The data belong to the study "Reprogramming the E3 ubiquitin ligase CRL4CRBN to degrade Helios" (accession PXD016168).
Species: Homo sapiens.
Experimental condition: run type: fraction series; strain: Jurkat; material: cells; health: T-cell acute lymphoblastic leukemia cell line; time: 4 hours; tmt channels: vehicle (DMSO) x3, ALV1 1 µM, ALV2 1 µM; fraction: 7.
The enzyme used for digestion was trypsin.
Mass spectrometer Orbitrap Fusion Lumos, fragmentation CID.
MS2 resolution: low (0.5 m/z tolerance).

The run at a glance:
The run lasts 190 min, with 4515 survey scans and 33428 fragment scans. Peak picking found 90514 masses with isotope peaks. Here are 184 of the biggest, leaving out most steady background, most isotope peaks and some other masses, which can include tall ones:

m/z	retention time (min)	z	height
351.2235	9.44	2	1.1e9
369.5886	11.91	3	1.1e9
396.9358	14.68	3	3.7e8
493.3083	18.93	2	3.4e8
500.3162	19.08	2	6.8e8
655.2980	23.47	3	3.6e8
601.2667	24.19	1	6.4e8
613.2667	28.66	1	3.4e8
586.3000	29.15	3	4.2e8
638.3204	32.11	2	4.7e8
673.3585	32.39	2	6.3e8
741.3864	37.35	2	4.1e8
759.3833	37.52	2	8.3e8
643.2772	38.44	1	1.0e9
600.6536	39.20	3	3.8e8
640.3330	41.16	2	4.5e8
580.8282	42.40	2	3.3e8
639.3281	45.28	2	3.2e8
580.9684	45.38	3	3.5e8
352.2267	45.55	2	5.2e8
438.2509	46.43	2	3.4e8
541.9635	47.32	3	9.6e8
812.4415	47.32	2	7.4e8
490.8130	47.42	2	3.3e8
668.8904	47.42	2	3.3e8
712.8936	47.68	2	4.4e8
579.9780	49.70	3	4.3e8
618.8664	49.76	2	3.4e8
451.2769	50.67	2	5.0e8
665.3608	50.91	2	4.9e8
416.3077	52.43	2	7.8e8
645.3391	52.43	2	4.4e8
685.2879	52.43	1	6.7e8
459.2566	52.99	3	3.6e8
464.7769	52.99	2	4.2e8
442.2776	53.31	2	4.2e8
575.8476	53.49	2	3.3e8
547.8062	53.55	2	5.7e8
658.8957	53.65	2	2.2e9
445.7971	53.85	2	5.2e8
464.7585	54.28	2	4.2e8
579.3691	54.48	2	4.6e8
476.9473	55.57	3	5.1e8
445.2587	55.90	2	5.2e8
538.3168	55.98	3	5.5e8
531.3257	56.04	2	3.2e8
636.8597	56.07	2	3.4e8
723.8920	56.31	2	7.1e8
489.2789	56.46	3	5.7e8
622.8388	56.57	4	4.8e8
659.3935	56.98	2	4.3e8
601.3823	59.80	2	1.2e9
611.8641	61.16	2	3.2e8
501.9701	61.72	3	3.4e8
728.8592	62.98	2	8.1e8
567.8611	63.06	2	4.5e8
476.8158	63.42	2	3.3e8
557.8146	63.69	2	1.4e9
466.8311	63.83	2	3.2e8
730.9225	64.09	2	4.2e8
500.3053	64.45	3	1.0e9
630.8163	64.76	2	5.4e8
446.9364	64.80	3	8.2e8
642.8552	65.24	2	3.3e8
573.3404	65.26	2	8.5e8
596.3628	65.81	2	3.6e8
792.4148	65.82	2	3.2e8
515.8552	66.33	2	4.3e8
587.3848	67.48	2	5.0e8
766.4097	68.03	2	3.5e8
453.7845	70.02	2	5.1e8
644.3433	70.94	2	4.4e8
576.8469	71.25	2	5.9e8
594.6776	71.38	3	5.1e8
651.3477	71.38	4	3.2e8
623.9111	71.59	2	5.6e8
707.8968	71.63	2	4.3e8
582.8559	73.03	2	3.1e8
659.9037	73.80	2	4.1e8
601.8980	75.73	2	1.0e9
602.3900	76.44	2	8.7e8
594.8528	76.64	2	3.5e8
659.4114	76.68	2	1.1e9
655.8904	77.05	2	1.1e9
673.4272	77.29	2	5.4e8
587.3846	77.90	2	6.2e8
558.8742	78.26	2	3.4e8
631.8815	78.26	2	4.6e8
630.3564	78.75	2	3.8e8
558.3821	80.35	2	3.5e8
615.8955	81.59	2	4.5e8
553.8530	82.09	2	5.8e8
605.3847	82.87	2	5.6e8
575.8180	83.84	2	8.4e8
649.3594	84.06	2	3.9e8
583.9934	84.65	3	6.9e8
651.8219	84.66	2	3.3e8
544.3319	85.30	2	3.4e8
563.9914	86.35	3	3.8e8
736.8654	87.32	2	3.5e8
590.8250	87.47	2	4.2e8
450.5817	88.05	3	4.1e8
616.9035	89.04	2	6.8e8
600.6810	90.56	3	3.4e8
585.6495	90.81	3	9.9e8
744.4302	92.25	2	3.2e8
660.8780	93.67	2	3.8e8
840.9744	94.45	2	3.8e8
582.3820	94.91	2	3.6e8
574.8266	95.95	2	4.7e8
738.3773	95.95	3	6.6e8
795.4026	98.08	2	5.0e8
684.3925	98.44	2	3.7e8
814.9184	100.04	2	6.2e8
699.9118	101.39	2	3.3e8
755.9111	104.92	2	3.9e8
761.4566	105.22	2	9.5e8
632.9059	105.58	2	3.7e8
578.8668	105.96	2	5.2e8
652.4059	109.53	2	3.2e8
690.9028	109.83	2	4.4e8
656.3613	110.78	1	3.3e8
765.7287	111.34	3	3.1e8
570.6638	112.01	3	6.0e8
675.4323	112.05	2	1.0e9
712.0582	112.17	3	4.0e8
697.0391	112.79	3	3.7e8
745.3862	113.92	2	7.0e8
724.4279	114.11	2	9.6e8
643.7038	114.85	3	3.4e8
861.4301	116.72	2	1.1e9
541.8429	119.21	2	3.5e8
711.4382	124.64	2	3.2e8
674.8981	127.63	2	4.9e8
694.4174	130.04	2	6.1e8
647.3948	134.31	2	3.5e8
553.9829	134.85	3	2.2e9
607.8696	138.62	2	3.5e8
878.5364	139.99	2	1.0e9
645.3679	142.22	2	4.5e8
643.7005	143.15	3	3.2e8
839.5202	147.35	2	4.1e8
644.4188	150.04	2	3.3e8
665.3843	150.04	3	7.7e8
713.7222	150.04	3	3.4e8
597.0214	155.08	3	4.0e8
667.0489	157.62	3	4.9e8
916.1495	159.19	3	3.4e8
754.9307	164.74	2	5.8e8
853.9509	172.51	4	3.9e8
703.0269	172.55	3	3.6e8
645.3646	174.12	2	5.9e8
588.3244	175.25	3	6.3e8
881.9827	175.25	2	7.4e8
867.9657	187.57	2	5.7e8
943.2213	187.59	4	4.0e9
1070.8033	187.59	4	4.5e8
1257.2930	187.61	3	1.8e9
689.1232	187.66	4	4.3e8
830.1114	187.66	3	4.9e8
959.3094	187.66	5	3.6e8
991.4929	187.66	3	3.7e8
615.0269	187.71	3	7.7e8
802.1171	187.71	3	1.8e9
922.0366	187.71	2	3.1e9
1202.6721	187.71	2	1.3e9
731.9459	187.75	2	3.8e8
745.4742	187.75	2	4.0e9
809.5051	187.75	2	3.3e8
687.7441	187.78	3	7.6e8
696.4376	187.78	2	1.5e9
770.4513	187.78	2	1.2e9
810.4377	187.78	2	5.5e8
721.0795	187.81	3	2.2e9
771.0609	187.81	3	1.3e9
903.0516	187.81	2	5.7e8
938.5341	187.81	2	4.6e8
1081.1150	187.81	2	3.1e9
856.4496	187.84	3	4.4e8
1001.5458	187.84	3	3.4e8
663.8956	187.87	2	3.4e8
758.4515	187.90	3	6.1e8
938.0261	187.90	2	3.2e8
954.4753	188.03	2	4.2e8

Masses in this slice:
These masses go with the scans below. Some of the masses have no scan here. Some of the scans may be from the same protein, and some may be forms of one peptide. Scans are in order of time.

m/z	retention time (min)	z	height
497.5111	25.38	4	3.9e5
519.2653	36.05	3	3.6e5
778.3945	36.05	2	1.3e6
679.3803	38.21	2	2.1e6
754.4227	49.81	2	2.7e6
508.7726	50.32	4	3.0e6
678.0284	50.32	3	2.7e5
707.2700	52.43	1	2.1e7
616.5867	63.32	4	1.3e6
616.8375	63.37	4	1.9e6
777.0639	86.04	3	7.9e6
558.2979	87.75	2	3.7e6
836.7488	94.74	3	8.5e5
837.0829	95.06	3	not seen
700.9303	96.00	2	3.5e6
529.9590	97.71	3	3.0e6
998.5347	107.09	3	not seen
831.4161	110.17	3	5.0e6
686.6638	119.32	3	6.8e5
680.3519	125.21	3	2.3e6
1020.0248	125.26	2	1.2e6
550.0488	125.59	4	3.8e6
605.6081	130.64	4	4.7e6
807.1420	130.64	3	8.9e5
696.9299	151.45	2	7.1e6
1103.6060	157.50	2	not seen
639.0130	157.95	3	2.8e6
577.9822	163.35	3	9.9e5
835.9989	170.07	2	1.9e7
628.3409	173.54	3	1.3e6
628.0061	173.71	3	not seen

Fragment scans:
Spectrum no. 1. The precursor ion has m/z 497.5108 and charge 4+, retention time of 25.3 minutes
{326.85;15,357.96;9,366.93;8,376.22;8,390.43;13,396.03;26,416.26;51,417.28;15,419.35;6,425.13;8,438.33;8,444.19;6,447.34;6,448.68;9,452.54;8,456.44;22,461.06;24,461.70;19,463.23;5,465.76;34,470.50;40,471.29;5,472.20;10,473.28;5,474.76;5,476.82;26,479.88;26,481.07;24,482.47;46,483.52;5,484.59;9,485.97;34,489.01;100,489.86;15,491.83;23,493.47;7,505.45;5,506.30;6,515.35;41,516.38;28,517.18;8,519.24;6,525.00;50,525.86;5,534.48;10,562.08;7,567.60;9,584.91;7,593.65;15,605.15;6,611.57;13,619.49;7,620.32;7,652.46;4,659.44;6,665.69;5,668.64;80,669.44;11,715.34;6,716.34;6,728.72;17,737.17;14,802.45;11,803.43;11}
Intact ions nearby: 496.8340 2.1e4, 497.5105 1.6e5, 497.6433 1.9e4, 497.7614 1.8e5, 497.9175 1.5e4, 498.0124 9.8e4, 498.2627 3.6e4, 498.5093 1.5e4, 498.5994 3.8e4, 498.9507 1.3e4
Rank 1: [+229.1629]-QGGWGSHAGPGNHVQLR
Estimated confidence: 99%
Alternative assignments: nothing close
Source protein: Transcriptional-regulating factor 1 (TRERF1, Q96PN7)
Annotation: 416.26 [y3], 515.35 [y4], 652.46 [y5], 461.06 [y8^2+], 489.01 [y9^2+], 593.65 [y11^2+], 396.03 [y11^3+], 472.20 [b3], 715.34 [b5], 802.45 [b6], 470.50 [b7^2+], 534.48 [b9^2+], 611.57 [b11^2+], 668.64 [b12^2+], 737.17 [b13^2+], 491.83 [b13^3+], 326.85 [y5^2+ or y9^3+], 417.28 [y3 isotope]

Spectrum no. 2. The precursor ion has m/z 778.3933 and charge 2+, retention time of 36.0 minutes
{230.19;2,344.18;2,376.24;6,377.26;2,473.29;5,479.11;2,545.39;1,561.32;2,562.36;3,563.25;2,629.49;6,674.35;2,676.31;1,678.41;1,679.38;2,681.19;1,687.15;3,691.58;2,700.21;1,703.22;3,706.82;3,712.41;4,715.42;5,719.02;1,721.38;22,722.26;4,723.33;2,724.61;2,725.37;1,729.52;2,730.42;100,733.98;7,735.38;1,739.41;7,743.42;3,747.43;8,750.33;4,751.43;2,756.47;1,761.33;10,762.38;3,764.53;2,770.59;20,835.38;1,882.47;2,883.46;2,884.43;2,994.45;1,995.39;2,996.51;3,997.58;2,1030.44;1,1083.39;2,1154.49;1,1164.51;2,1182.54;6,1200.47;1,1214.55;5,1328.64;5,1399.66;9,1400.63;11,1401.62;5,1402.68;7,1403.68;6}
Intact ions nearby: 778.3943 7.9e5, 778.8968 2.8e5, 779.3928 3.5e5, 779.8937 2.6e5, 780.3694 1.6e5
Rank 1: [+229.1629]-NGC[+57.0215]LC[+57.0215]C[+57.0215]SVK[+229.1629]
Estimated confidence: 90%
Alternative assignments: nothing close
Source protein: Zinc-regulated GTPase metalloprotein activator 1A (ZNG1A, Q9BRT8) (or a close relative)
Annotation: 376.24 [y1], 562.36 [y3], 561.32 [b3], 377.26 [y1 isotope]

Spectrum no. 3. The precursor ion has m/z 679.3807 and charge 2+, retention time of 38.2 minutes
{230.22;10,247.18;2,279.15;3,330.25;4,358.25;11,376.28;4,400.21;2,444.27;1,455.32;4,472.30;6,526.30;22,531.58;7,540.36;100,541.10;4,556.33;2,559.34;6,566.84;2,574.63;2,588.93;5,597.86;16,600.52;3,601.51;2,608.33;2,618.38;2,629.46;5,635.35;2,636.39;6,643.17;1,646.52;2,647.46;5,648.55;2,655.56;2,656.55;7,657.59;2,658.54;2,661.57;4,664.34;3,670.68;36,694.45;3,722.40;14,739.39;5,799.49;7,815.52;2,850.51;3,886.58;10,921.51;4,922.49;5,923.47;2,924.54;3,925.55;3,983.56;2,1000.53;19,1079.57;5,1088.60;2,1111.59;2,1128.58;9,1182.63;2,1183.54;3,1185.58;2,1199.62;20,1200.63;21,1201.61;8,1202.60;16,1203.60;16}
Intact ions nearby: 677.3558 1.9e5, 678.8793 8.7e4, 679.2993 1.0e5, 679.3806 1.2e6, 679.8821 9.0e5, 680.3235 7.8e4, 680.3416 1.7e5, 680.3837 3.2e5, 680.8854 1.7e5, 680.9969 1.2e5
Rank 1: unknown

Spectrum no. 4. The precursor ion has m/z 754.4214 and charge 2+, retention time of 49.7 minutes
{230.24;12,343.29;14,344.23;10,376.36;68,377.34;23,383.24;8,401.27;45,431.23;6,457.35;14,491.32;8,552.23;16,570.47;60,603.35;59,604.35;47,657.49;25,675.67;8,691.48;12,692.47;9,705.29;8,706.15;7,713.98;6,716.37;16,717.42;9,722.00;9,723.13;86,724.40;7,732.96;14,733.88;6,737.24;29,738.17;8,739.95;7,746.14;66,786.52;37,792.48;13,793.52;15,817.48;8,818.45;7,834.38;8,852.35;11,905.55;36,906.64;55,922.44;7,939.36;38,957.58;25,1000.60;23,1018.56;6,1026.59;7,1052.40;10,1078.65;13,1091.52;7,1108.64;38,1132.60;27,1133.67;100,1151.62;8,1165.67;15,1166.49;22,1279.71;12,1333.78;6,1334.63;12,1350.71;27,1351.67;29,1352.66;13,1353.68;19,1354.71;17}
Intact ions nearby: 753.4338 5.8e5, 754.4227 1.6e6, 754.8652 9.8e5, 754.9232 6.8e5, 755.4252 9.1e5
Rank 1: [+229.1629]-NSGDITSLDK[+229.1629]
Estimated confidence: 99%
Alternative assignments: nothing close
Source protein: Protein artemis (DCLRE1C, Q96SD1)
Annotation: 376.36 [y1], 491.32 [y2], 691.48 [y4], 792.48 [y5], 905.55 [y6], 344.23 [b1], 431.23 [b2], 603.35 [b4], 716.37 [b5], 817.48 [b6], 1132.60 [b9], 1000.60 [b8-NH3], 377.34 [y1 isotope], 717.42 [b5 isotope]

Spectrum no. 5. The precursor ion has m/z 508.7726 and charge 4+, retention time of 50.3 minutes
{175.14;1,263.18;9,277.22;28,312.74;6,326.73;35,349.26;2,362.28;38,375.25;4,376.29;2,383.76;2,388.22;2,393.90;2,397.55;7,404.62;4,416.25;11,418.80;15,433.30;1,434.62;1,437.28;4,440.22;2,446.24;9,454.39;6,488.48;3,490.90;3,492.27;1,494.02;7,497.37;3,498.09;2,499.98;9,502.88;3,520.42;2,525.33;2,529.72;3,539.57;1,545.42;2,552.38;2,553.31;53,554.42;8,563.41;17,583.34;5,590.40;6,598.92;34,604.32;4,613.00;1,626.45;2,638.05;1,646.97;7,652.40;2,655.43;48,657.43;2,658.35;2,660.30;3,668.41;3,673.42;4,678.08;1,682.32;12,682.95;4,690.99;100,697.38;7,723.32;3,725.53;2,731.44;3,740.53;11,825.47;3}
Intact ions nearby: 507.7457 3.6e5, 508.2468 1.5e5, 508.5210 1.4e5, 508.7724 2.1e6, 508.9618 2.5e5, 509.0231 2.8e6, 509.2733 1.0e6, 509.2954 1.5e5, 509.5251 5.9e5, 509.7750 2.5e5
Rank 1: [+229.1629]-GEHVALANWQNHASLR
Estimated confidence: 99%
Alternative assignments: nothing close
Source protein: Translation initiation factor eIF2B subunit delta (EIF2B4, Q9UI10)
Annotation: 375.25 [y3], 446.24 [y4], 583.34 [y5], 697.38 [y6], 825.47 [y7], 563.41 [y9^2+], 598.92 [y10^2+], 655.43 [y11^2+], 690.99 [y12^2+], 740.53 [y13^2+], 416.25 [b2], 553.31 [b3], 277.22 [b3^2+], 652.40 [b4], 326.73 [b4^2+], 723.32 [b5], 362.28 [b5^2+], 418.80 [b6^2+], 454.39 [b7^2+], 604.32 [b9^2+], 668.41 [b10^2+], 682.32 [y12-NH3^2+ or y12-H2O^2+], 554.42 [b3 isotope]

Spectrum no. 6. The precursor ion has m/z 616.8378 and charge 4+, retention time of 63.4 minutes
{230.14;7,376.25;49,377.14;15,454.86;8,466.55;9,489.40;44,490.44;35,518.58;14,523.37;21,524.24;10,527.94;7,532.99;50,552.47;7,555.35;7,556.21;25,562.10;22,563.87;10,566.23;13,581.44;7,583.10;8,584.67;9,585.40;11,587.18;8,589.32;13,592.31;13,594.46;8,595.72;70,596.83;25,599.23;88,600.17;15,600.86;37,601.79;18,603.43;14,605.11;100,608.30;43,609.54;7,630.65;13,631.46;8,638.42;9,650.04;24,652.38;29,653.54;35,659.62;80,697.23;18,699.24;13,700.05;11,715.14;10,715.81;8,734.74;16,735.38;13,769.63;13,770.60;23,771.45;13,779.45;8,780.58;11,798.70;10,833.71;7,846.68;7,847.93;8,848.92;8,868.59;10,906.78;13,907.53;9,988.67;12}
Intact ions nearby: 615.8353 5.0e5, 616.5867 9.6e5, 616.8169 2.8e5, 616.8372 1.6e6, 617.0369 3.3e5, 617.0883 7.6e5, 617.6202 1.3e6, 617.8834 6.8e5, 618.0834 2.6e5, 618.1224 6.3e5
Rank 1: [+229.1629]-VLPVMHESHHAQSEYIK[+229.1629] with an M+1 precursor
Estimated confidence: 99%
Alternative assignments: nothing close
Source protein: Coiled-coil domain-containing protein 77 (CCDC77, Q9BR77)
Annotation: 376.25 [y1], 489.40 [y2], 652.38 [y3], 868.59 [y5], 715.14 [y10^2+], 779.45 [y11^2+], 847.93 [y12^2+], 638.42 [b4], 769.63 [b5], 518.58 [b7^2+], 630.65 [b9^2+], 699.24 [b10^2+], 734.74 [b11^2+], 798.70 [b12^2+], 532.99 [b12^3+], 377.14 [y1 isotope]

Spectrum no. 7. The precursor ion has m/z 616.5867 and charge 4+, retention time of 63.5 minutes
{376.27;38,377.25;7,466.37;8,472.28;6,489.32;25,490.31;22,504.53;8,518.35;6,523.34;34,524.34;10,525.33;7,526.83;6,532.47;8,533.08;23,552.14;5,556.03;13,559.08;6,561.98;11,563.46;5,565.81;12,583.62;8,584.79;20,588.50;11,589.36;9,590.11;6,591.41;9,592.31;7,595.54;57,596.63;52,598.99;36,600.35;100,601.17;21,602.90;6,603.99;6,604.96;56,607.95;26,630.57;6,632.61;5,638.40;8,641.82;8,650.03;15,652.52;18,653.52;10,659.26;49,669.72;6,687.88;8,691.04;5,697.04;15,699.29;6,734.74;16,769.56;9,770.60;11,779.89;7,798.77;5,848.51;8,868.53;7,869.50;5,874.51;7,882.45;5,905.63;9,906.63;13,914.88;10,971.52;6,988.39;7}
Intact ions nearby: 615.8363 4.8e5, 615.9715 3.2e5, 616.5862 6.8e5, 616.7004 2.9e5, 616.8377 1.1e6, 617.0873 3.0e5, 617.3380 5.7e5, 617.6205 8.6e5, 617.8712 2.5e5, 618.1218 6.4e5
Rank 1: [+229.1629]-VLPVMHESHHAQSEYIK[+229.1629]
Estimated confidence: 99%
Alternative assignments: nothing close
Source protein: Coiled-coil domain-containing protein 77 (CCDC77, Q9BR77)
Annotation: 376.27 [y1], 489.32 [y2], 652.52 [y3], 868.53 [y5], 602.90 [y8^2+], 565.81 [y12^3+], 638.40 [b4], 769.56 [b5], 518.35 [b7^2+], 630.57 [b9^2+], 734.74 [b11^2+], 604.96 [b14^3+], 659.26 [b15^3+], 697.04 [b16^3+], 561.98 [b8^2+ or b13^3+], 906.63 [b6 or b14^2+], 377.25 [y1 isotope], 653.52 [y3 isotope]

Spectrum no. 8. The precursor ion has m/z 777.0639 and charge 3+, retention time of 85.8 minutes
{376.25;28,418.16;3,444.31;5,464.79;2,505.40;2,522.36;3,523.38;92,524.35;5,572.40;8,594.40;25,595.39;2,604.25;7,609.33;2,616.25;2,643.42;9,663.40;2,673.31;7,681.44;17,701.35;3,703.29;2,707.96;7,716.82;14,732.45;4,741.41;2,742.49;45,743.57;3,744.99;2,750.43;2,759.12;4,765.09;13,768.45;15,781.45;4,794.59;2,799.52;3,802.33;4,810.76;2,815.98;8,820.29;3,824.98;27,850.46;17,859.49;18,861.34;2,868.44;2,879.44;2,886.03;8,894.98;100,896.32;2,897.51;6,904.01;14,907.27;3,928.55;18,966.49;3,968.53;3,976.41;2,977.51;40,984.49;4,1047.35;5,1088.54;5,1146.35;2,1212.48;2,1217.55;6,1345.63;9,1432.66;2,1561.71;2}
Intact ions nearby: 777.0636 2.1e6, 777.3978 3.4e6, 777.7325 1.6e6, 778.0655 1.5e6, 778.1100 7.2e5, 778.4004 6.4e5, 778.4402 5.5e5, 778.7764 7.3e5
Rank 1: [+229.1629]-TIQAVGEC[+57.0215]EQSESSAFK[+229.1629]
Estimated confidence: 99%
Alternative assignments: nothing close
Source protein: Coiled-coil domain-containing protein 77 (CCDC77, Q9BR77)
Annotation: 376.25 [y1], 523.38 [y2], 594.40 [y3], 681.44 [y4], 768.45 [y5], 897.51 [y6], 984.49 [y7], 701.35 [y10^2+], 444.31 [b2], 572.40 [b3], 643.42 [b4], 742.49 [b5], 799.52 [b6], 928.55 [b7], 1088.54 [b8], 1217.55 [b9], 1345.63 [b10], 673.31 [b10^2+], 1432.66 [b11], 716.82 [b11^2+], 1561.71 [b12], 824.98 [b13^2+], 868.44 [b14^2+], 904.01 [b15^2+], 977.51 [b16^2+], 505.40 [y2-H2O], 750.43 [y5-H2O], 966.49 [y7-H2O], 707.96 [b11-H2O^2+], 815.98 [b13-H2O^2+], 859.49 [b14-H2O^2+], 894.98 [b15-H2O^2+], 968.53 [b16-H2O^2+], 524.35 [y2 isotope], 595.39 [y3 isotope], 743.57 [b5 isotope]

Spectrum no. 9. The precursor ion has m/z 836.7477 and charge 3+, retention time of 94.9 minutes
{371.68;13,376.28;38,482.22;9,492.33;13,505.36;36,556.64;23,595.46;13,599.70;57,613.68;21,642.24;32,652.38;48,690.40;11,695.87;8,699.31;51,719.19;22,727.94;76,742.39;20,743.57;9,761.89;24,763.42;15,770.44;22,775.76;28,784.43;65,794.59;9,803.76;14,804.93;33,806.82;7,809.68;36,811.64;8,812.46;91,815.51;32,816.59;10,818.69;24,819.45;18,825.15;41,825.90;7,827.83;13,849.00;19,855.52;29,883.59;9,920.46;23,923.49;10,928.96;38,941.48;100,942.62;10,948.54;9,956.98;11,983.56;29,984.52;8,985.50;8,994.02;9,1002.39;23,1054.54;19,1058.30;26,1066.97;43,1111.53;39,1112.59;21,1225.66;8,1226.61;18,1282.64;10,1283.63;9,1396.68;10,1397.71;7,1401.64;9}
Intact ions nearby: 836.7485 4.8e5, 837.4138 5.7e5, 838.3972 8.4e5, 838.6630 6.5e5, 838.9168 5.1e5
Rank 1: [+229.1629]-HDIM[+15.9949]IQENGNGLEC[+57.0215]FEK[+229.1629]
Estimated confidence: 99%
Alternative assignments: nothing close
Source protein: Amidophosphoribosyltransferase (PPAT, Q06203)
Annotation: 376.28 [y1], 505.36 [y2], 652.38 [y3], 812.46 [y4], 941.48 [y5], 1054.54 [y6], 1111.53 [y7], 1225.66 [y8], 1282.64 [y9], 1396.68 [y10], 763.42 [y11^2+], 827.83 [y12^2+], 482.22 [b2], 595.46 [b3], 742.39 [b4], 371.68 [b4^2+], 855.52 [b5], 983.56 [b6], 492.33 [b6^2+], 1226.61 [b8], 1397.71 [b10], 727.94 [b11^2+], 784.43 [b12^2+], 849.00 [b13^2+], 928.96 [b14^2+], 1002.39 [b15^2+], 1066.97 [b16^2+], 923.49 [y5-H2O], 948.54 [y14-H2O^2+], 613.68 [y8^2+ or b8^2+], 642.24 [b9^2+ or y9^2+], 699.31 [b10^2+ or y10^2+], 743.57 [b4 isotope], 942.62 [y5 isotope], 984.52 [b6 isotope]

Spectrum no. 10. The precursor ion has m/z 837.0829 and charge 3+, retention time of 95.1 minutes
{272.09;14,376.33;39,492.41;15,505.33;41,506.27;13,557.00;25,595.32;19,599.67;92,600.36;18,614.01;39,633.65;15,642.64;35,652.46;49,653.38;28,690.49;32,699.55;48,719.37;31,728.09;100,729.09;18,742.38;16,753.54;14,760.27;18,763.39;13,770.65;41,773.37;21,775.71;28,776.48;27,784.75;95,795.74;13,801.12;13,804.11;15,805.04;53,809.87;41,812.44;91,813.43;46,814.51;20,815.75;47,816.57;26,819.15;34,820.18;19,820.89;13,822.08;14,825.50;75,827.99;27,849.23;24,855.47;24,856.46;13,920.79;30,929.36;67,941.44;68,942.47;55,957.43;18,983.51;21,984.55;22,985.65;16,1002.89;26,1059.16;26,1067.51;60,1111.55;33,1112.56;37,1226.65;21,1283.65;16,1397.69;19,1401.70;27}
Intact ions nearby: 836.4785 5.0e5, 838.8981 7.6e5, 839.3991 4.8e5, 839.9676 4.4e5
Rank 1: [+229.1629]-HDIM[+15.9949]IQENGNGLEC[+57.0215]FEK[+229.1629] with an M+1 precursor
Estimated confidence: 70%
Alternative assignments: [+229.1629]-HDIM[+15.9949]IQEN[+0.9840]GNGLEC[+57.0215]FEK[+229.1629] 15%; [+229.1629]-HDIM[+15.9949]IQENGN[+0.9840]GLEC[+57.0215]FEK[+229.1629] 15%
A deamidated peptide is hard to tell from a heavier isotope of the unmodified one.
Source protein: Amidophosphoribosyltransferase (PPAT, Q06203)
Annotation (top candidate): 376.33 [y1], 505.33 [y2], 652.46 [y3], 812.44 [y4], 941.44 [y5], 1111.55 [y7], 763.39 [y11^2+], 957.43 [y14^2+], 595.32 [b3], 742.38 [b4], 855.47 [b5], 983.51 [b6], 492.41 [b6^2+], 1112.56 [b7], 557.00 [b7^2+], 1226.65 [b8], 614.01 [b8^2+], 1283.65 [b9], 642.64 [b9^2+], 1397.69 [b10], 699.55 [b10^2+], 728.09 [b11^2+], 784.75 [b12^2+], 849.23 [b13^2+], 929.36 [b14^2+], 1002.89 [b15^2+], 506.27 [y2 isotope], 813.43 [y4 isotope], 856.46 [b5 isotope]

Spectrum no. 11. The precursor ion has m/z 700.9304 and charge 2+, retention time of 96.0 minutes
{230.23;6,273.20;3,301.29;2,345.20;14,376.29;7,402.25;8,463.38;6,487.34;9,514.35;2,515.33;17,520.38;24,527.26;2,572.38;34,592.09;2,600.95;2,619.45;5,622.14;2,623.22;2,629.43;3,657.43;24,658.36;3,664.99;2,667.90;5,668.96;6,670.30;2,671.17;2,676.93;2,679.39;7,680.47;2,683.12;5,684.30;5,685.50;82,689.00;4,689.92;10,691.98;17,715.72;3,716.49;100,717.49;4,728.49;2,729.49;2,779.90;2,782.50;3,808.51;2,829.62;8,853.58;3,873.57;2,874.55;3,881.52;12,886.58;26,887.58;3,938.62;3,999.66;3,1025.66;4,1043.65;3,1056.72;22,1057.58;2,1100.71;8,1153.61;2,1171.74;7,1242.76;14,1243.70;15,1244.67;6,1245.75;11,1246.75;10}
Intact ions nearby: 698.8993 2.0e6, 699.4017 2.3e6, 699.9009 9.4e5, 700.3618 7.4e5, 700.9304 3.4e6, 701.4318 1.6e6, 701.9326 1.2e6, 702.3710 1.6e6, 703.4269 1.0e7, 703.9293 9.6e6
Rank 1: [+229.1629]-DGLGLPVGSK[+229.1629]
Estimated confidence: 99%
Alternative assignments: nothing close
Source protein: Transcriptional-regulating factor 1 (TRERF1, Q96PN7)
Annotation: 376.29 [y1], 463.38 [y2], 520.38 [y3], 619.45 [y4], 716.49 [y5], 829.62 [y6], 886.58 [y7], 999.66 [y8], 1056.72 [y9], 345.20 [b1], 402.25 [b2], 515.33 [b3], 572.38 [b4], 685.50 [b5], 782.50 [b6], 881.52 [b7], 938.62 [b8], 1025.66 [b9], 487.34 [a3], 657.43 [a5], 853.58 [a7], 691.98 [parent-H2O^2+], 717.49 [y5 isotope], 887.58 [y7 isotope], 1057.58 [y9 isotope]

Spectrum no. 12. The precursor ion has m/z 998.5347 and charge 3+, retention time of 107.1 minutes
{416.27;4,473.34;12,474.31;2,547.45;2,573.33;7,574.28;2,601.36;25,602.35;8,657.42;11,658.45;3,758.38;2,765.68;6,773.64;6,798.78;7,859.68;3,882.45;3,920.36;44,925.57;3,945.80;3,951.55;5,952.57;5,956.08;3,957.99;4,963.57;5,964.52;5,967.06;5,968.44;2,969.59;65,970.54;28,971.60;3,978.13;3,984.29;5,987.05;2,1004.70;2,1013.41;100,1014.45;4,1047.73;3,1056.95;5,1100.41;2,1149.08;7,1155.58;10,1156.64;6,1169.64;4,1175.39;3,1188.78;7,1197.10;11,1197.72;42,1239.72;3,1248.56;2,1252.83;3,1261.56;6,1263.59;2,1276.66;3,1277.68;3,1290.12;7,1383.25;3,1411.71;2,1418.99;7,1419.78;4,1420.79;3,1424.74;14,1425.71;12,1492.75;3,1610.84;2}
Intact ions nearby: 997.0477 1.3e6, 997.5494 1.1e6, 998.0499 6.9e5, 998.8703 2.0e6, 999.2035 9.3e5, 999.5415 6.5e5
Rank 1: [+229.1629]-WGQPPSPTPVPRPPDADPNTPSPK[+229.1629]
Estimated confidence: 99%
Alternative assignments: nothing close
Source protein: Chromodomain-helicase-DNA-binding protein 4 (CHD4, Q14839)
Annotation: 657.42 [y4], 969.59 [y7], 1155.58 [y9], 859.68 [y14^2+], 1197.10 [y21^2+], 416.27 [b1], 601.36 [b3], 882.45 [b6], 1276.66 [b10], 765.68 [b12^2+], 920.36 [b15^2+], 1013.41 [b17^2+], 952.57 [y7-NH3], 473.34 [y2 or b2], 602.35 [b3 isotope], 658.45 [y4 isotope], 970.54 [y7 isotope], 1156.64 [y9 isotope], 1277.68 [b10 isotope]

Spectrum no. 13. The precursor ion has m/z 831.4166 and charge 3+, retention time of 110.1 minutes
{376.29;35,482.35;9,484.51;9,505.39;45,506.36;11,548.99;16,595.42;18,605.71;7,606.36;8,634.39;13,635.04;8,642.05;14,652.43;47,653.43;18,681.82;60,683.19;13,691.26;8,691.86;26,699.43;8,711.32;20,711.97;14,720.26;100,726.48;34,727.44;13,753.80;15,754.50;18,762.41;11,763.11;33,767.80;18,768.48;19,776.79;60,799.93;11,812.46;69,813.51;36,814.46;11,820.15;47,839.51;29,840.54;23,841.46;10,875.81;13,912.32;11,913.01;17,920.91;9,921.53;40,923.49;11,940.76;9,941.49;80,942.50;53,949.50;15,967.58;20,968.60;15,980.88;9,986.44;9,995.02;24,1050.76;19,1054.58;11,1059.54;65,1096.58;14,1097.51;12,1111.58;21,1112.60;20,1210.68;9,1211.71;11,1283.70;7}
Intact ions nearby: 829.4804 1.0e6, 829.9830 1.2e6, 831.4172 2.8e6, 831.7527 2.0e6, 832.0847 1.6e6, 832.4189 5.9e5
Compared with scan 9, the neutral mass is about 15.99 Da lighter. Recurring here: scan 9's y1, y2, y3, y4, y5, y6, y7 and y11^2+. Shifted by that mass, divided by the ion's charge: that scan's b4 to 726.48, b5 to 839.51, b6 to 967.58, b6^2+ to 484.51, b8 to 1210.68.
Rank 1: [+229.1629]-HDIMIQENGNGLEC[+57.0215]FEK[+229.1629]
Estimated confidence: 99%
Alternative assignments: nothing close
Source protein: Amidophosphoribosyltransferase (PPAT, Q06203)
Annotation: 376.29 [y1], 505.39 [y2], 652.43 [y3], 812.46 [y4], 941.49 [y5], 1054.58 [y6], 1111.58 [y7], 642.05 [y9^2+], 763.11 [y11^2+], 482.35 [b2], 595.42 [b3], 726.48 [b4], 839.51 [b5], 967.58 [b6], 484.51 [b6^2+], 1096.58 [b7], 548.99 [b7^2+], 1210.68 [b8], 605.71 [b8^2+], 691.26 [b10^2+], 720.26 [b11^2+], 776.79 [b12^2+], 920.91 [b14^2+], 923.49 [y5-H2O], 754.50 [y11-H2O^2+], 634.39 [b9^2+ or y3-H2O], 949.50 [y14^2+ or b6-H2O], 506.36 [y2 isotope], 653.43 [y3 isotope], 727.44 [b4 isotope], 813.51 [y4 isotope], 942.50 [y5 isotope], 968.60 [b6 isotope], 1097.51 [b7 isotope]

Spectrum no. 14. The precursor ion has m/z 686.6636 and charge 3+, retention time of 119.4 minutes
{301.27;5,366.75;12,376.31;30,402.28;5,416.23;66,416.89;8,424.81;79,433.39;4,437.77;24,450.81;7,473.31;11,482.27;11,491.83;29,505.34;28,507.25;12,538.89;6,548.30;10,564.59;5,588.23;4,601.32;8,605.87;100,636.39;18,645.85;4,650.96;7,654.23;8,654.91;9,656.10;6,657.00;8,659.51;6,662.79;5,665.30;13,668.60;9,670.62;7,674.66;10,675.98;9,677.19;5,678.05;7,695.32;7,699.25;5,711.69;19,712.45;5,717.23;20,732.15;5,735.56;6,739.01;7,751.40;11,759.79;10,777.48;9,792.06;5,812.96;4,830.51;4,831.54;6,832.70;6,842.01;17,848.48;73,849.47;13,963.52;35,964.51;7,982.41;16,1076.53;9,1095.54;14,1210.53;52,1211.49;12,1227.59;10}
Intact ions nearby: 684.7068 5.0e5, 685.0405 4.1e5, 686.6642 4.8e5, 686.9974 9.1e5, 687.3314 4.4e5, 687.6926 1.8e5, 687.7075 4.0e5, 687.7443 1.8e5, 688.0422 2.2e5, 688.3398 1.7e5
Rank 1: [+229.1629]-AYHMVC[+47.9847]LDPDMEK[+229.1629]
Estimated confidence: 90%
Alternative assignments: nothing close
Source protein: Chromodomain-helicase-DNA-binding protein 4 (CHD4, Q14839)
Annotation: 376.31 [y1], 505.34 [y2], 636.39 [y3], 751.40 [y4], 848.48 [y5], 424.81 [y5^2+], 963.52 [y6], 482.27 [y6^2+], 1076.53 [y7], 538.89 [y7^2+], 1227.59 [y8], 301.27 [b1], 601.32 [b3], 366.75 [b4^2+], 416.23 [b5^2+], 982.41 [b6], 491.83 [b6^2+], 1095.54 [b7], 548.30 [b7^2+], 1210.53 [b8], 605.87 [b8^2+], 711.69 [b10^2+], 777.48 [b11^2+], 842.01 [b12^2+], 830.51 [y5-H2O], 473.31 [y6-H2O^2+], 849.47 [y5 isotope], 1211.49 [b8 isotope]

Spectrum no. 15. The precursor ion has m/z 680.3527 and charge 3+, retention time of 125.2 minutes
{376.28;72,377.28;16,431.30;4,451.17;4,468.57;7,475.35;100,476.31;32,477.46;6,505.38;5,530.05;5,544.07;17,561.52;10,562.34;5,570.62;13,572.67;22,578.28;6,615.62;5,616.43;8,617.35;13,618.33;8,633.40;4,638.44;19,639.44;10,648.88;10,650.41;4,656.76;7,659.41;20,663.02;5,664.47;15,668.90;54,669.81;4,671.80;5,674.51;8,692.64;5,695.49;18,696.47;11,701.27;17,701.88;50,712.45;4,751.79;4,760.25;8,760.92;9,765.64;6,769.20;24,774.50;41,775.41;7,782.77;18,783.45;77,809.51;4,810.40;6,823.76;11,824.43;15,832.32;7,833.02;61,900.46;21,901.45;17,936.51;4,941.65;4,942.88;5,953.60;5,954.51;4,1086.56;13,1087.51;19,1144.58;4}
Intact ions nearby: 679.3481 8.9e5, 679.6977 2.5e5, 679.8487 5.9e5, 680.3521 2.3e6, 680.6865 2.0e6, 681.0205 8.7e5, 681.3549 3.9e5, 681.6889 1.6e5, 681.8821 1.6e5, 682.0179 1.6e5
Rank 1: [+229.1629]-NSWGPEWGSNGYVK[+229.1629]
Estimated confidence: 99%
Alternative assignments: nothing close
Source protein: Cathepsin L2 (CTSV, O60911)
Annotation: 376.28 [y1], 475.35 [y2], 638.44 [y3], 695.49 [y4], 809.51 [y5], 953.60 [y7], 570.62 [y8^2+], 431.30 [b2], 617.35 [b3], 900.46 [b6], 1086.56 [b7], 544.07 [b7^2+], 572.67 [b8^2+], 701.27 [b11^2+], 782.77 [b12^2+], 936.51 [y7-NH3], 561.52 [y8-H2O^2+], 377.28 [y1 isotope], 476.31 [y2 isotope], 639.44 [y3 isotope]

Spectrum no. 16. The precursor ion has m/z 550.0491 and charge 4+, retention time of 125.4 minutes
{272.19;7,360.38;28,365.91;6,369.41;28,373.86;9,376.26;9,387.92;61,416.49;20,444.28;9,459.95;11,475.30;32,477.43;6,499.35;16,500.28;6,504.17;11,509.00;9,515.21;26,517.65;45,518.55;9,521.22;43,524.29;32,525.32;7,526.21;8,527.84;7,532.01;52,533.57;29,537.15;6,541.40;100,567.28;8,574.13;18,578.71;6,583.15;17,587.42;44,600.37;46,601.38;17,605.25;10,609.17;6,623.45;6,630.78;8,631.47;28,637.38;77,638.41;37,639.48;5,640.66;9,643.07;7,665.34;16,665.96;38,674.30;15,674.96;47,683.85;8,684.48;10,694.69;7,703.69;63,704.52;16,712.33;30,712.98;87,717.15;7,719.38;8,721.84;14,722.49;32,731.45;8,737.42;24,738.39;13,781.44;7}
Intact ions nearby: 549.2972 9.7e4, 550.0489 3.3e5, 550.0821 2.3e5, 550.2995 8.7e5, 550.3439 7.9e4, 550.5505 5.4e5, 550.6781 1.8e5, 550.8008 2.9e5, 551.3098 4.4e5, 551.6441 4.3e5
Rank 1: [+229.1629]-FFLHGSDLNSLHTNLPR
Estimated confidence: 99%
Alternative assignments: nothing close
Source protein: Alpha-tocopherol transfer protein-like (TTPAL, Q9BTX7)
Annotation: 272.19 [y2], 499.35 [y4], 600.37 [y5], 737.42 [y6], 369.41 [y6^2+], 526.21 [y9^2+], 640.66 [y11^2+], 683.85 [y12^2+], 712.33 [y13^2+], 475.30 [y13^3+], 521.22 [y14^3+], 524.29 [b2], 637.38 [b3], 387.92 [b4^2+], 416.49 [b5^2+], 459.95 [b6^2+], 630.78 [b9^2+], 674.30 [b10^2+], 719.38 [y6-H2O], 574.13 [b8^2+ or y10-H2O^2+], 500.28 [y4 isotope], 525.32 [b2 isotope], 601.38 [y5 isotope], 638.41 [b3 isotope], 738.39 [y6 isotope]

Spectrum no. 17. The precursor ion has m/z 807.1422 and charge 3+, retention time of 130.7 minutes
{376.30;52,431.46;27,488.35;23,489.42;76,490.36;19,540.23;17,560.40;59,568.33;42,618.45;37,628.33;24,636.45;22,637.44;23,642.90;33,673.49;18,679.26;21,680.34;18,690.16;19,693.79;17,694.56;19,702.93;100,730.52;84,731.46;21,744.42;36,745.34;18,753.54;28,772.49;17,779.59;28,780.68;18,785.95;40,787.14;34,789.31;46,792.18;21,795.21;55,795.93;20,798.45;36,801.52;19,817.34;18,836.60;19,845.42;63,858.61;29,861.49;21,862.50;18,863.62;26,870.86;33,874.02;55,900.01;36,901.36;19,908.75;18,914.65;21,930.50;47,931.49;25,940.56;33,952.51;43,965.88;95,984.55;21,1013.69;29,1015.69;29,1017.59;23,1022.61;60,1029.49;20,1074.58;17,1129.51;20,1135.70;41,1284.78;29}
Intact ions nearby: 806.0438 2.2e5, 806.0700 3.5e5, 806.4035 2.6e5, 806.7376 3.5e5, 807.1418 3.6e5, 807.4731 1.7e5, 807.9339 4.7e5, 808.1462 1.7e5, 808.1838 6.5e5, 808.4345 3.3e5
Rank 1: [+229.1629]-RLEHQLEPGDTLAGLALK[+229.1629]
Estimated confidence: 99%
Alternative assignments: nothing close
Source protein: LysM and putative peptidoglycan-binding domain-containing protein 1 (LYSMD1, Q96S90)
Annotation: 376.30 [y1], 489.42 [y2], 560.40 [y3], 673.49 [y4], 730.52 [y5], 801.52 [y6], 914.65 [y7], 1015.69 [y8], 1284.78 [y11], 642.90 [y11^2+], 1017.59 [y17^2+], 628.33 [b3], 1135.70 [b7], 568.33 [b7^2+], 702.93 [b10^2+], 753.54 [b11^2+], 845.42 [b13^2+], 874.02 [b14^2+], 930.50 [b15^2+], 965.88 [b16^2+], 1022.61 [b17^2+], 636.45 [b9-H2O^2+], 744.42 [b11-H2O^2+], 836.60 [b13-H2O^2+], 1013.69 [b17-H2O^2+], 490.36 [y2 isotope], 731.46 [y5 isotope]

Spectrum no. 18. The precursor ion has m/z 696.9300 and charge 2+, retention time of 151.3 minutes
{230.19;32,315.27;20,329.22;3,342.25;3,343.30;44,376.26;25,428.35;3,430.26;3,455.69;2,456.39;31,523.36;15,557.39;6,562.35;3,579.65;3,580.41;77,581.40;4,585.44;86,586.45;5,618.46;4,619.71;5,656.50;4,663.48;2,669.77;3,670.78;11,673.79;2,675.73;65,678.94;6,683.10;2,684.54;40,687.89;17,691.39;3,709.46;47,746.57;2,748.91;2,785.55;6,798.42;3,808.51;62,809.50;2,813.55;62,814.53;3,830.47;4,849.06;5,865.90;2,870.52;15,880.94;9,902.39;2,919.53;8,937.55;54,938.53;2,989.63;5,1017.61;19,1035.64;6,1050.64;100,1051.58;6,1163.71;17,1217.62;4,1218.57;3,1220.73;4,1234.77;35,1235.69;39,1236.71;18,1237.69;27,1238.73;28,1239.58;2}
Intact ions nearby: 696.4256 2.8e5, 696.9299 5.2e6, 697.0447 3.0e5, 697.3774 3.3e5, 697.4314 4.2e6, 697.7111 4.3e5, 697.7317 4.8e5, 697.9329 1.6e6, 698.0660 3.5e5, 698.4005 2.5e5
Rank 1: [+229.1629]-ILEVEGFK[+229.1629]
Estimated confidence: 99%
Alternative assignments: nothing close
Source protein: Coiled-coil domain-containing protein 77 (CCDC77, Q9BR77)
Annotation: 376.26 [y1], 523.36 [y2], 580.41 [y3], 709.46 [y4], 808.51 [y5], 937.55 [y6], 1050.64 [y7], 343.30 [b1], 456.39 [b2], 585.44 [b3], 684.54 [b4], 813.55 [b5], 870.52 [b6], 1017.61 [b7], 562.35 [y3-H2O], 691.39 [y4-H2O], 919.53 [y6-H2O], 315.27 [a1], 428.35 [a2], 557.39 [a3], 656.50 [a4], 785.55 [a5], 989.63 [a7], 687.89 [parent-H2O^2+], 581.40 [y3 isotope], 586.45 [b3 isotope], 809.50 [y5 isotope], 814.53 [b5 isotope], 938.53 [y6 isotope], 1051.58 [y7 isotope]

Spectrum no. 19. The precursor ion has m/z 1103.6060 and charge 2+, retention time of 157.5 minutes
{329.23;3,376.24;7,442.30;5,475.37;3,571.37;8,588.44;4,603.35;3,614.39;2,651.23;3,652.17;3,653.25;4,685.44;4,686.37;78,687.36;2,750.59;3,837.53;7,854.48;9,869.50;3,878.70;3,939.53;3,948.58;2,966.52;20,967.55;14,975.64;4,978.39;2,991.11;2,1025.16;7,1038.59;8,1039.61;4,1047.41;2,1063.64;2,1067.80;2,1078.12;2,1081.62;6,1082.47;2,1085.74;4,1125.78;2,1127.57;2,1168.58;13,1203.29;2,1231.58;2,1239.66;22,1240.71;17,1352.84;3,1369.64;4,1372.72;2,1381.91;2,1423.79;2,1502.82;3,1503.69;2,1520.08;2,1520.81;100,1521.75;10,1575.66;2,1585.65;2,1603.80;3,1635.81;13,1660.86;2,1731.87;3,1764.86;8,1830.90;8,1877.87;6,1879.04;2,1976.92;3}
Rank 1: [+229.1629]-VLEDPAIASDESFGAVK[+229.1629]
Estimated confidence: 99%
Alternative assignments: nothing close
Source protein: NAD kinase (NADK, O95544)
Annotation: 376.24 [y1], 475.37 [y2], 603.35 [y4], 750.59 [y5], 837.53 [y6], 966.52 [y7], 1081.62 [y8], 1168.58 [y9], 1239.66 [y10], 1352.84 [y11], 1423.79 [y12], 1520.81 [y13], 1635.81 [y14], 1764.86 [y15], 1877.87 [y16], 329.23 [b1], 442.30 [b2], 571.37 [b3], 686.37 [b4], 854.48 [b6], 967.55 [b7], 1038.59 [b8], 1369.64 [b11], 1603.80 [b13], 1660.86 [b14], 1731.87 [b15], 1830.90 [b16], 948.58 [y7-H2O], 1063.64 [y8-H2O], 1502.82 [y13-H2O], 687.36 [b4 isotope], 1039.61 [b8 isotope], 1082.47 [y8 isotope], 1521.75 [y13 isotope], 1879.04 [y16 isotope]

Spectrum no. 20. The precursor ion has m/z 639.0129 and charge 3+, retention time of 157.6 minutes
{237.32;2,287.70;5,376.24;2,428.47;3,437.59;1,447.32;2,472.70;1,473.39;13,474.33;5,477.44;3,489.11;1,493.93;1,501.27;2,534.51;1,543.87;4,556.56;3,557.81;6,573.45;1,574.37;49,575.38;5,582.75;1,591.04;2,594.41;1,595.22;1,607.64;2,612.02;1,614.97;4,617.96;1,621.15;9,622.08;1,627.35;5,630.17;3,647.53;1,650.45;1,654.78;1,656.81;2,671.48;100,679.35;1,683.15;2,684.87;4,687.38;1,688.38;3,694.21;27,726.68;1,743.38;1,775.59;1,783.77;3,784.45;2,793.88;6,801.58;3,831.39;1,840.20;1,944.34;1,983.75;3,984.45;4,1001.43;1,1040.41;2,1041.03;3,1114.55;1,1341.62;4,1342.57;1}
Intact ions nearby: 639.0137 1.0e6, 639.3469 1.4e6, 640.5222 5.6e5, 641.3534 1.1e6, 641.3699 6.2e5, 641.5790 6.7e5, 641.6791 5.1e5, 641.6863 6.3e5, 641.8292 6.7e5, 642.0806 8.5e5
Rank 1: [+229.1629]-YPC[+57.0215]FM[+15.9949]GINIPTK[+229.1629]
Estimated confidence: 99%
Alternative assignments: nothing close
Source protein: Amidophosphoribosyltransferase (PPAT, Q06203)
Annotation: 376.24 [y1], 477.44 [y2], 574.37 [y3], 287.70 [y3^2+], 801.58 [y5], 557.81 [b7^2+], 614.97 [b8^2+], 1341.62 [b9], 671.48 [b9^2+], 784.45 [y5-NH3], 575.38 [y3 isotope], 1342.57 [b9 isotope]

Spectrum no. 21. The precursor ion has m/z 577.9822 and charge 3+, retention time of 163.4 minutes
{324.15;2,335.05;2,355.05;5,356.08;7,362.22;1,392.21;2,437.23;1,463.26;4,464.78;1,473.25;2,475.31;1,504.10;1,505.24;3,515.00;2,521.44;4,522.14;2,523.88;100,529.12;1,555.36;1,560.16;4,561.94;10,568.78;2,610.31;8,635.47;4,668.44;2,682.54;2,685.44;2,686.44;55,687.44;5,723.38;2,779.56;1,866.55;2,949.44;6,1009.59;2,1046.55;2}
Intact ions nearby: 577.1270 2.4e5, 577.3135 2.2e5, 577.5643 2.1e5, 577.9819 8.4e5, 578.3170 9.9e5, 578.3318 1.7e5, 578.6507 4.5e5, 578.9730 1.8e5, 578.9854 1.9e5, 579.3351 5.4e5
Rank 1: [+229.1629]-IETLPPELFQC[+57.0215]R
Estimated confidence: 99%
Alternative assignments: nothing close
Source protein: Volume-regulated anion channel subunit LRRC8A (LRRC8A, Q8IWT6)
Annotation: 335.05 [y2], 463.26 [y3], 610.31 [y4], 723.38 [y5], 949.44 [y7], 1046.55 [y8], 523.88 [y8^2+], 686.44 [b4], 392.21 [b5^2+], 1009.59 [b7], 505.24 [b7^2+], 561.94 [b8^2+], 635.47 [b9^2+], 687.44 [b4 isotope]

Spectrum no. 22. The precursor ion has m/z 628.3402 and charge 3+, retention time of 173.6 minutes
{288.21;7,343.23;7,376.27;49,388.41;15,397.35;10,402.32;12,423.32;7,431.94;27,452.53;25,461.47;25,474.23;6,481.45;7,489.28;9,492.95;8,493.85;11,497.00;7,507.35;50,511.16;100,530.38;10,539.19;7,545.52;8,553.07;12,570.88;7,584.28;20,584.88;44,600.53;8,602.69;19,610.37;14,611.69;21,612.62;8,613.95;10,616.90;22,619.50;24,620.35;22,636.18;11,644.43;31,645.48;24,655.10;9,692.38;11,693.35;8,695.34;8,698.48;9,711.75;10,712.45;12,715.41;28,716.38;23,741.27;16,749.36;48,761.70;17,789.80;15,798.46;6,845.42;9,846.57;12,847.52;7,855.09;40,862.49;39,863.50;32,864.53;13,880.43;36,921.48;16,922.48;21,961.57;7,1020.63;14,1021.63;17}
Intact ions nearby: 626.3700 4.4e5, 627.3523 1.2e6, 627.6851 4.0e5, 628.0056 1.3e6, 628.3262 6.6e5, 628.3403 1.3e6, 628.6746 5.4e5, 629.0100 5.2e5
Rank 1: [+229.1629]-LDSFTQVFANQNLR with an M+1 precursor
Estimated confidence: 90%
Alternative assignments: [+229.1629]-LDSFTQ[+0.9840]VFANQNLR 5%
A deamidated peptide is hard to tell from a heavier isotope of the unmodified one.
Source protein: Transcriptional-regulating factor 1 (TRERF1, Q96PN7)
Annotation (top candidate): 288.21 [y2], 402.32 [y3], 530.38 [y4], 644.43 [y5], 715.41 [y6], 862.49 [y7], 431.94 [y7^2+], 961.57 [y8], 481.45 [y8^2+], 343.23 [b1], 692.38 [b4], 921.48 [b6], 1020.63 [b7], 511.16 [b7^2+], 584.28 [b8^2+], 741.27 [b11^2+], 698.48 [y6-NH3]

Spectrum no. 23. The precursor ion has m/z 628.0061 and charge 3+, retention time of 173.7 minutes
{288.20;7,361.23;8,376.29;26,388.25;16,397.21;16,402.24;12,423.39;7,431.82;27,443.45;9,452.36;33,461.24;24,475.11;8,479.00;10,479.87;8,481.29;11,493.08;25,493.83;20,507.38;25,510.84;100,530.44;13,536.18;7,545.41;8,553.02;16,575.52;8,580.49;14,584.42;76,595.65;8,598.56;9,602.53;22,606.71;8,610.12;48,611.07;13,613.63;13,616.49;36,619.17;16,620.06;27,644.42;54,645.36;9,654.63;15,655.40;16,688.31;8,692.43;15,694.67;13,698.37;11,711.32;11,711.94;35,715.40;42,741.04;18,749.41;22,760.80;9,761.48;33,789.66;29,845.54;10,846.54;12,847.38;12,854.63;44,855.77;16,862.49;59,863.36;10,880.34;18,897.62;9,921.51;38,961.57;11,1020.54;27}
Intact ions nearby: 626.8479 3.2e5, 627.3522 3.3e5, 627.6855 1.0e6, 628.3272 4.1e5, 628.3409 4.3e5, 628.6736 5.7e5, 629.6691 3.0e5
Rank 1: [+229.1629]-LDSFTQVFANQNLR
Estimated confidence: 99%
Alternative assignments: nothing close
Source protein: Transcriptional-regulating factor 1 (TRERF1, Q96PN7)
Annotation: 288.20 [y2], 402.24 [y3], 530.44 [y4], 644.42 [y5], 715.40 [y6], 862.49 [y7], 431.82 [y7^2+], 961.57 [y8], 481.29 [y8^2+], 595.65 [y10^2+], 692.43 [b4], 921.51 [b6], 1020.54 [b7], 510.84 [b7^2+], 584.42 [b8^2+], 620.06 [b9^2+], 741.04 [b11^2+], 854.63 [b13^2+], 698.37 [y6-NH3], 575.52 [b8-H2O^2+], 645.36 [y5 isotope], 863.36 [y7 isotope]

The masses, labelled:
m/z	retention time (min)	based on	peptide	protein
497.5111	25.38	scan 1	[+229.1629]-QGGWGSHAGPGNHVQLR	TRERF1
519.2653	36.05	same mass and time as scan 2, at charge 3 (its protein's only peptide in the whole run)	[+229.1629]-NGC[+57.0215]LC[+57.0215]C[+57.0215]SVK[+229.1629]	ZNG1A (or a close relative) (rests on one peptide)
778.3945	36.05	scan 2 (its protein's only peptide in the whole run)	[+229.1629]-NGC[+57.0215]LC[+57.0215]C[+57.0215]SVK[+229.1629]	ZNG1A (or a close relative) (rests on one peptide)
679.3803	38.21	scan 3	not assigned	-
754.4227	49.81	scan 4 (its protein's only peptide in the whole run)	[+229.1629]-NSGDITSLDK[+229.1629]	DCLRE1C (rests on one peptide)
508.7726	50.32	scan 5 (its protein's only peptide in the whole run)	[+229.1629]-GEHVALANWQNHASLR	EIF2B4 (rests on one peptide)
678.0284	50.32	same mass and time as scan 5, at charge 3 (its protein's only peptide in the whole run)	[+229.1629]-GEHVALANWQNHASLR	EIF2B4 (rests on one peptide)
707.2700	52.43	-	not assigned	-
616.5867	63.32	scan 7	[+229.1629]-VLPVMHESHHAQSEYIK[+229.1629]	CCDC77
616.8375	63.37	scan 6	[+229.1629]-VLPVMHESHHAQSEYIK[+229.1629] with an M+1 precursor	CCDC77
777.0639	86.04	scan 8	[+229.1629]-TIQAVGEC[+57.0215]EQSESSAFK[+229.1629]	CCDC77
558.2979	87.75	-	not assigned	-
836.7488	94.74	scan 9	[+229.1629]-HDIM[+15.9949]IQENGNGLEC[+57.0215]FEK[+229.1629]	PPAT
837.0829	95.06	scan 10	[+229.1629]-HDIM[+15.9949]IQENGNGLEC[+57.0215]FEK[+229.1629] with an M+1 precursor (uncertain)	PPAT
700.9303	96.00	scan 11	[+229.1629]-DGLGLPVGSK[+229.1629]	TRERF1
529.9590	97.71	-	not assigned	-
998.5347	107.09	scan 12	[+229.1629]-WGQPPSPTPVPRPPDADPNTPSPK[+229.1629]	CHD4
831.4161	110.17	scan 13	[+229.1629]-HDIMIQENGNGLEC[+57.0215]FEK[+229.1629]	PPAT
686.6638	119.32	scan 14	[+229.1629]-AYHMVC[+47.9847]LDPDMEK[+229.1629]	CHD4
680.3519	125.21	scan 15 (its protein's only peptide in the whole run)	[+229.1629]-NSWGPEWGSNGYVK[+229.1629]	CTSV (rests on one peptide)
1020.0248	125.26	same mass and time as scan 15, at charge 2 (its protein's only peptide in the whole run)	[+229.1629]-NSWGPEWGSNGYVK[+229.1629]	CTSV (rests on one peptide)
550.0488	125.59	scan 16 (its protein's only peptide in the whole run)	[+229.1629]-FFLHGSDLNSLHTNLPR	TTPAL (rests on one peptide)
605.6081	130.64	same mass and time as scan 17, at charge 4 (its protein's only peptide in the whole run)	[+229.1629]-RLEHQLEPGDTLAGLALK[+229.1629]	LYSMD1 (rests on one peptide)
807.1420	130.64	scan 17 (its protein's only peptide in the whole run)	[+229.1629]-RLEHQLEPGDTLAGLALK[+229.1629]	LYSMD1 (rests on one peptide)
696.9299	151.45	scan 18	[+229.1629]-ILEVEGFK[+229.1629]	CCDC77
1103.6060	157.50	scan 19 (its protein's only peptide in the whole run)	[+229.1629]-VLEDPAIASDESFGAVK[+229.1629]	NADK (rests on one peptide)
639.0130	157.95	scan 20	[+229.1629]-YPC[+57.0215]FM[+15.9949]GINIPTK[+229.1629]	PPAT
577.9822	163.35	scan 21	[+229.1629]-IETLPPELFQC[+57.0215]R	LRRC8A
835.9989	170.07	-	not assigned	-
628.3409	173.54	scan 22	[+229.1629]-LDSFTQVFANQNLR with an M+1 precursor	TRERF1
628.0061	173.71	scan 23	[+229.1629]-LDSFTQVFANQNLR	TRERF1

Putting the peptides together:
- Scans 1, 11, 22 and 23: 3 peptides of Transcriptional-regulating factor 1 (TRERF1, Q96PN7). These scans cover residues 63-72, 82-98 and 143-156 of its 1200 residues.
- Scans 6, 7, 8 and 18: 3 peptides of Coiled-coil domain-containing protein 77 (CCDC77, Q9BR77). These scans cover residues 177-193, 331-347 and 414-421 of its 488 residues.
- Scans 9, 10, 13 and 20: 2 peptides of Amidophosphoribosyltransferase (PPAT, Q06203). These scans cover residues 424-435 and 483-499 of its 517 residues.
- Scans 12 and 14: 2 peptides of Chromodomain-helicase-DNA-binding protein 4 (CHD4, Q14839). These scans cover residues 391-403 and 510-533 of its 1912 residues.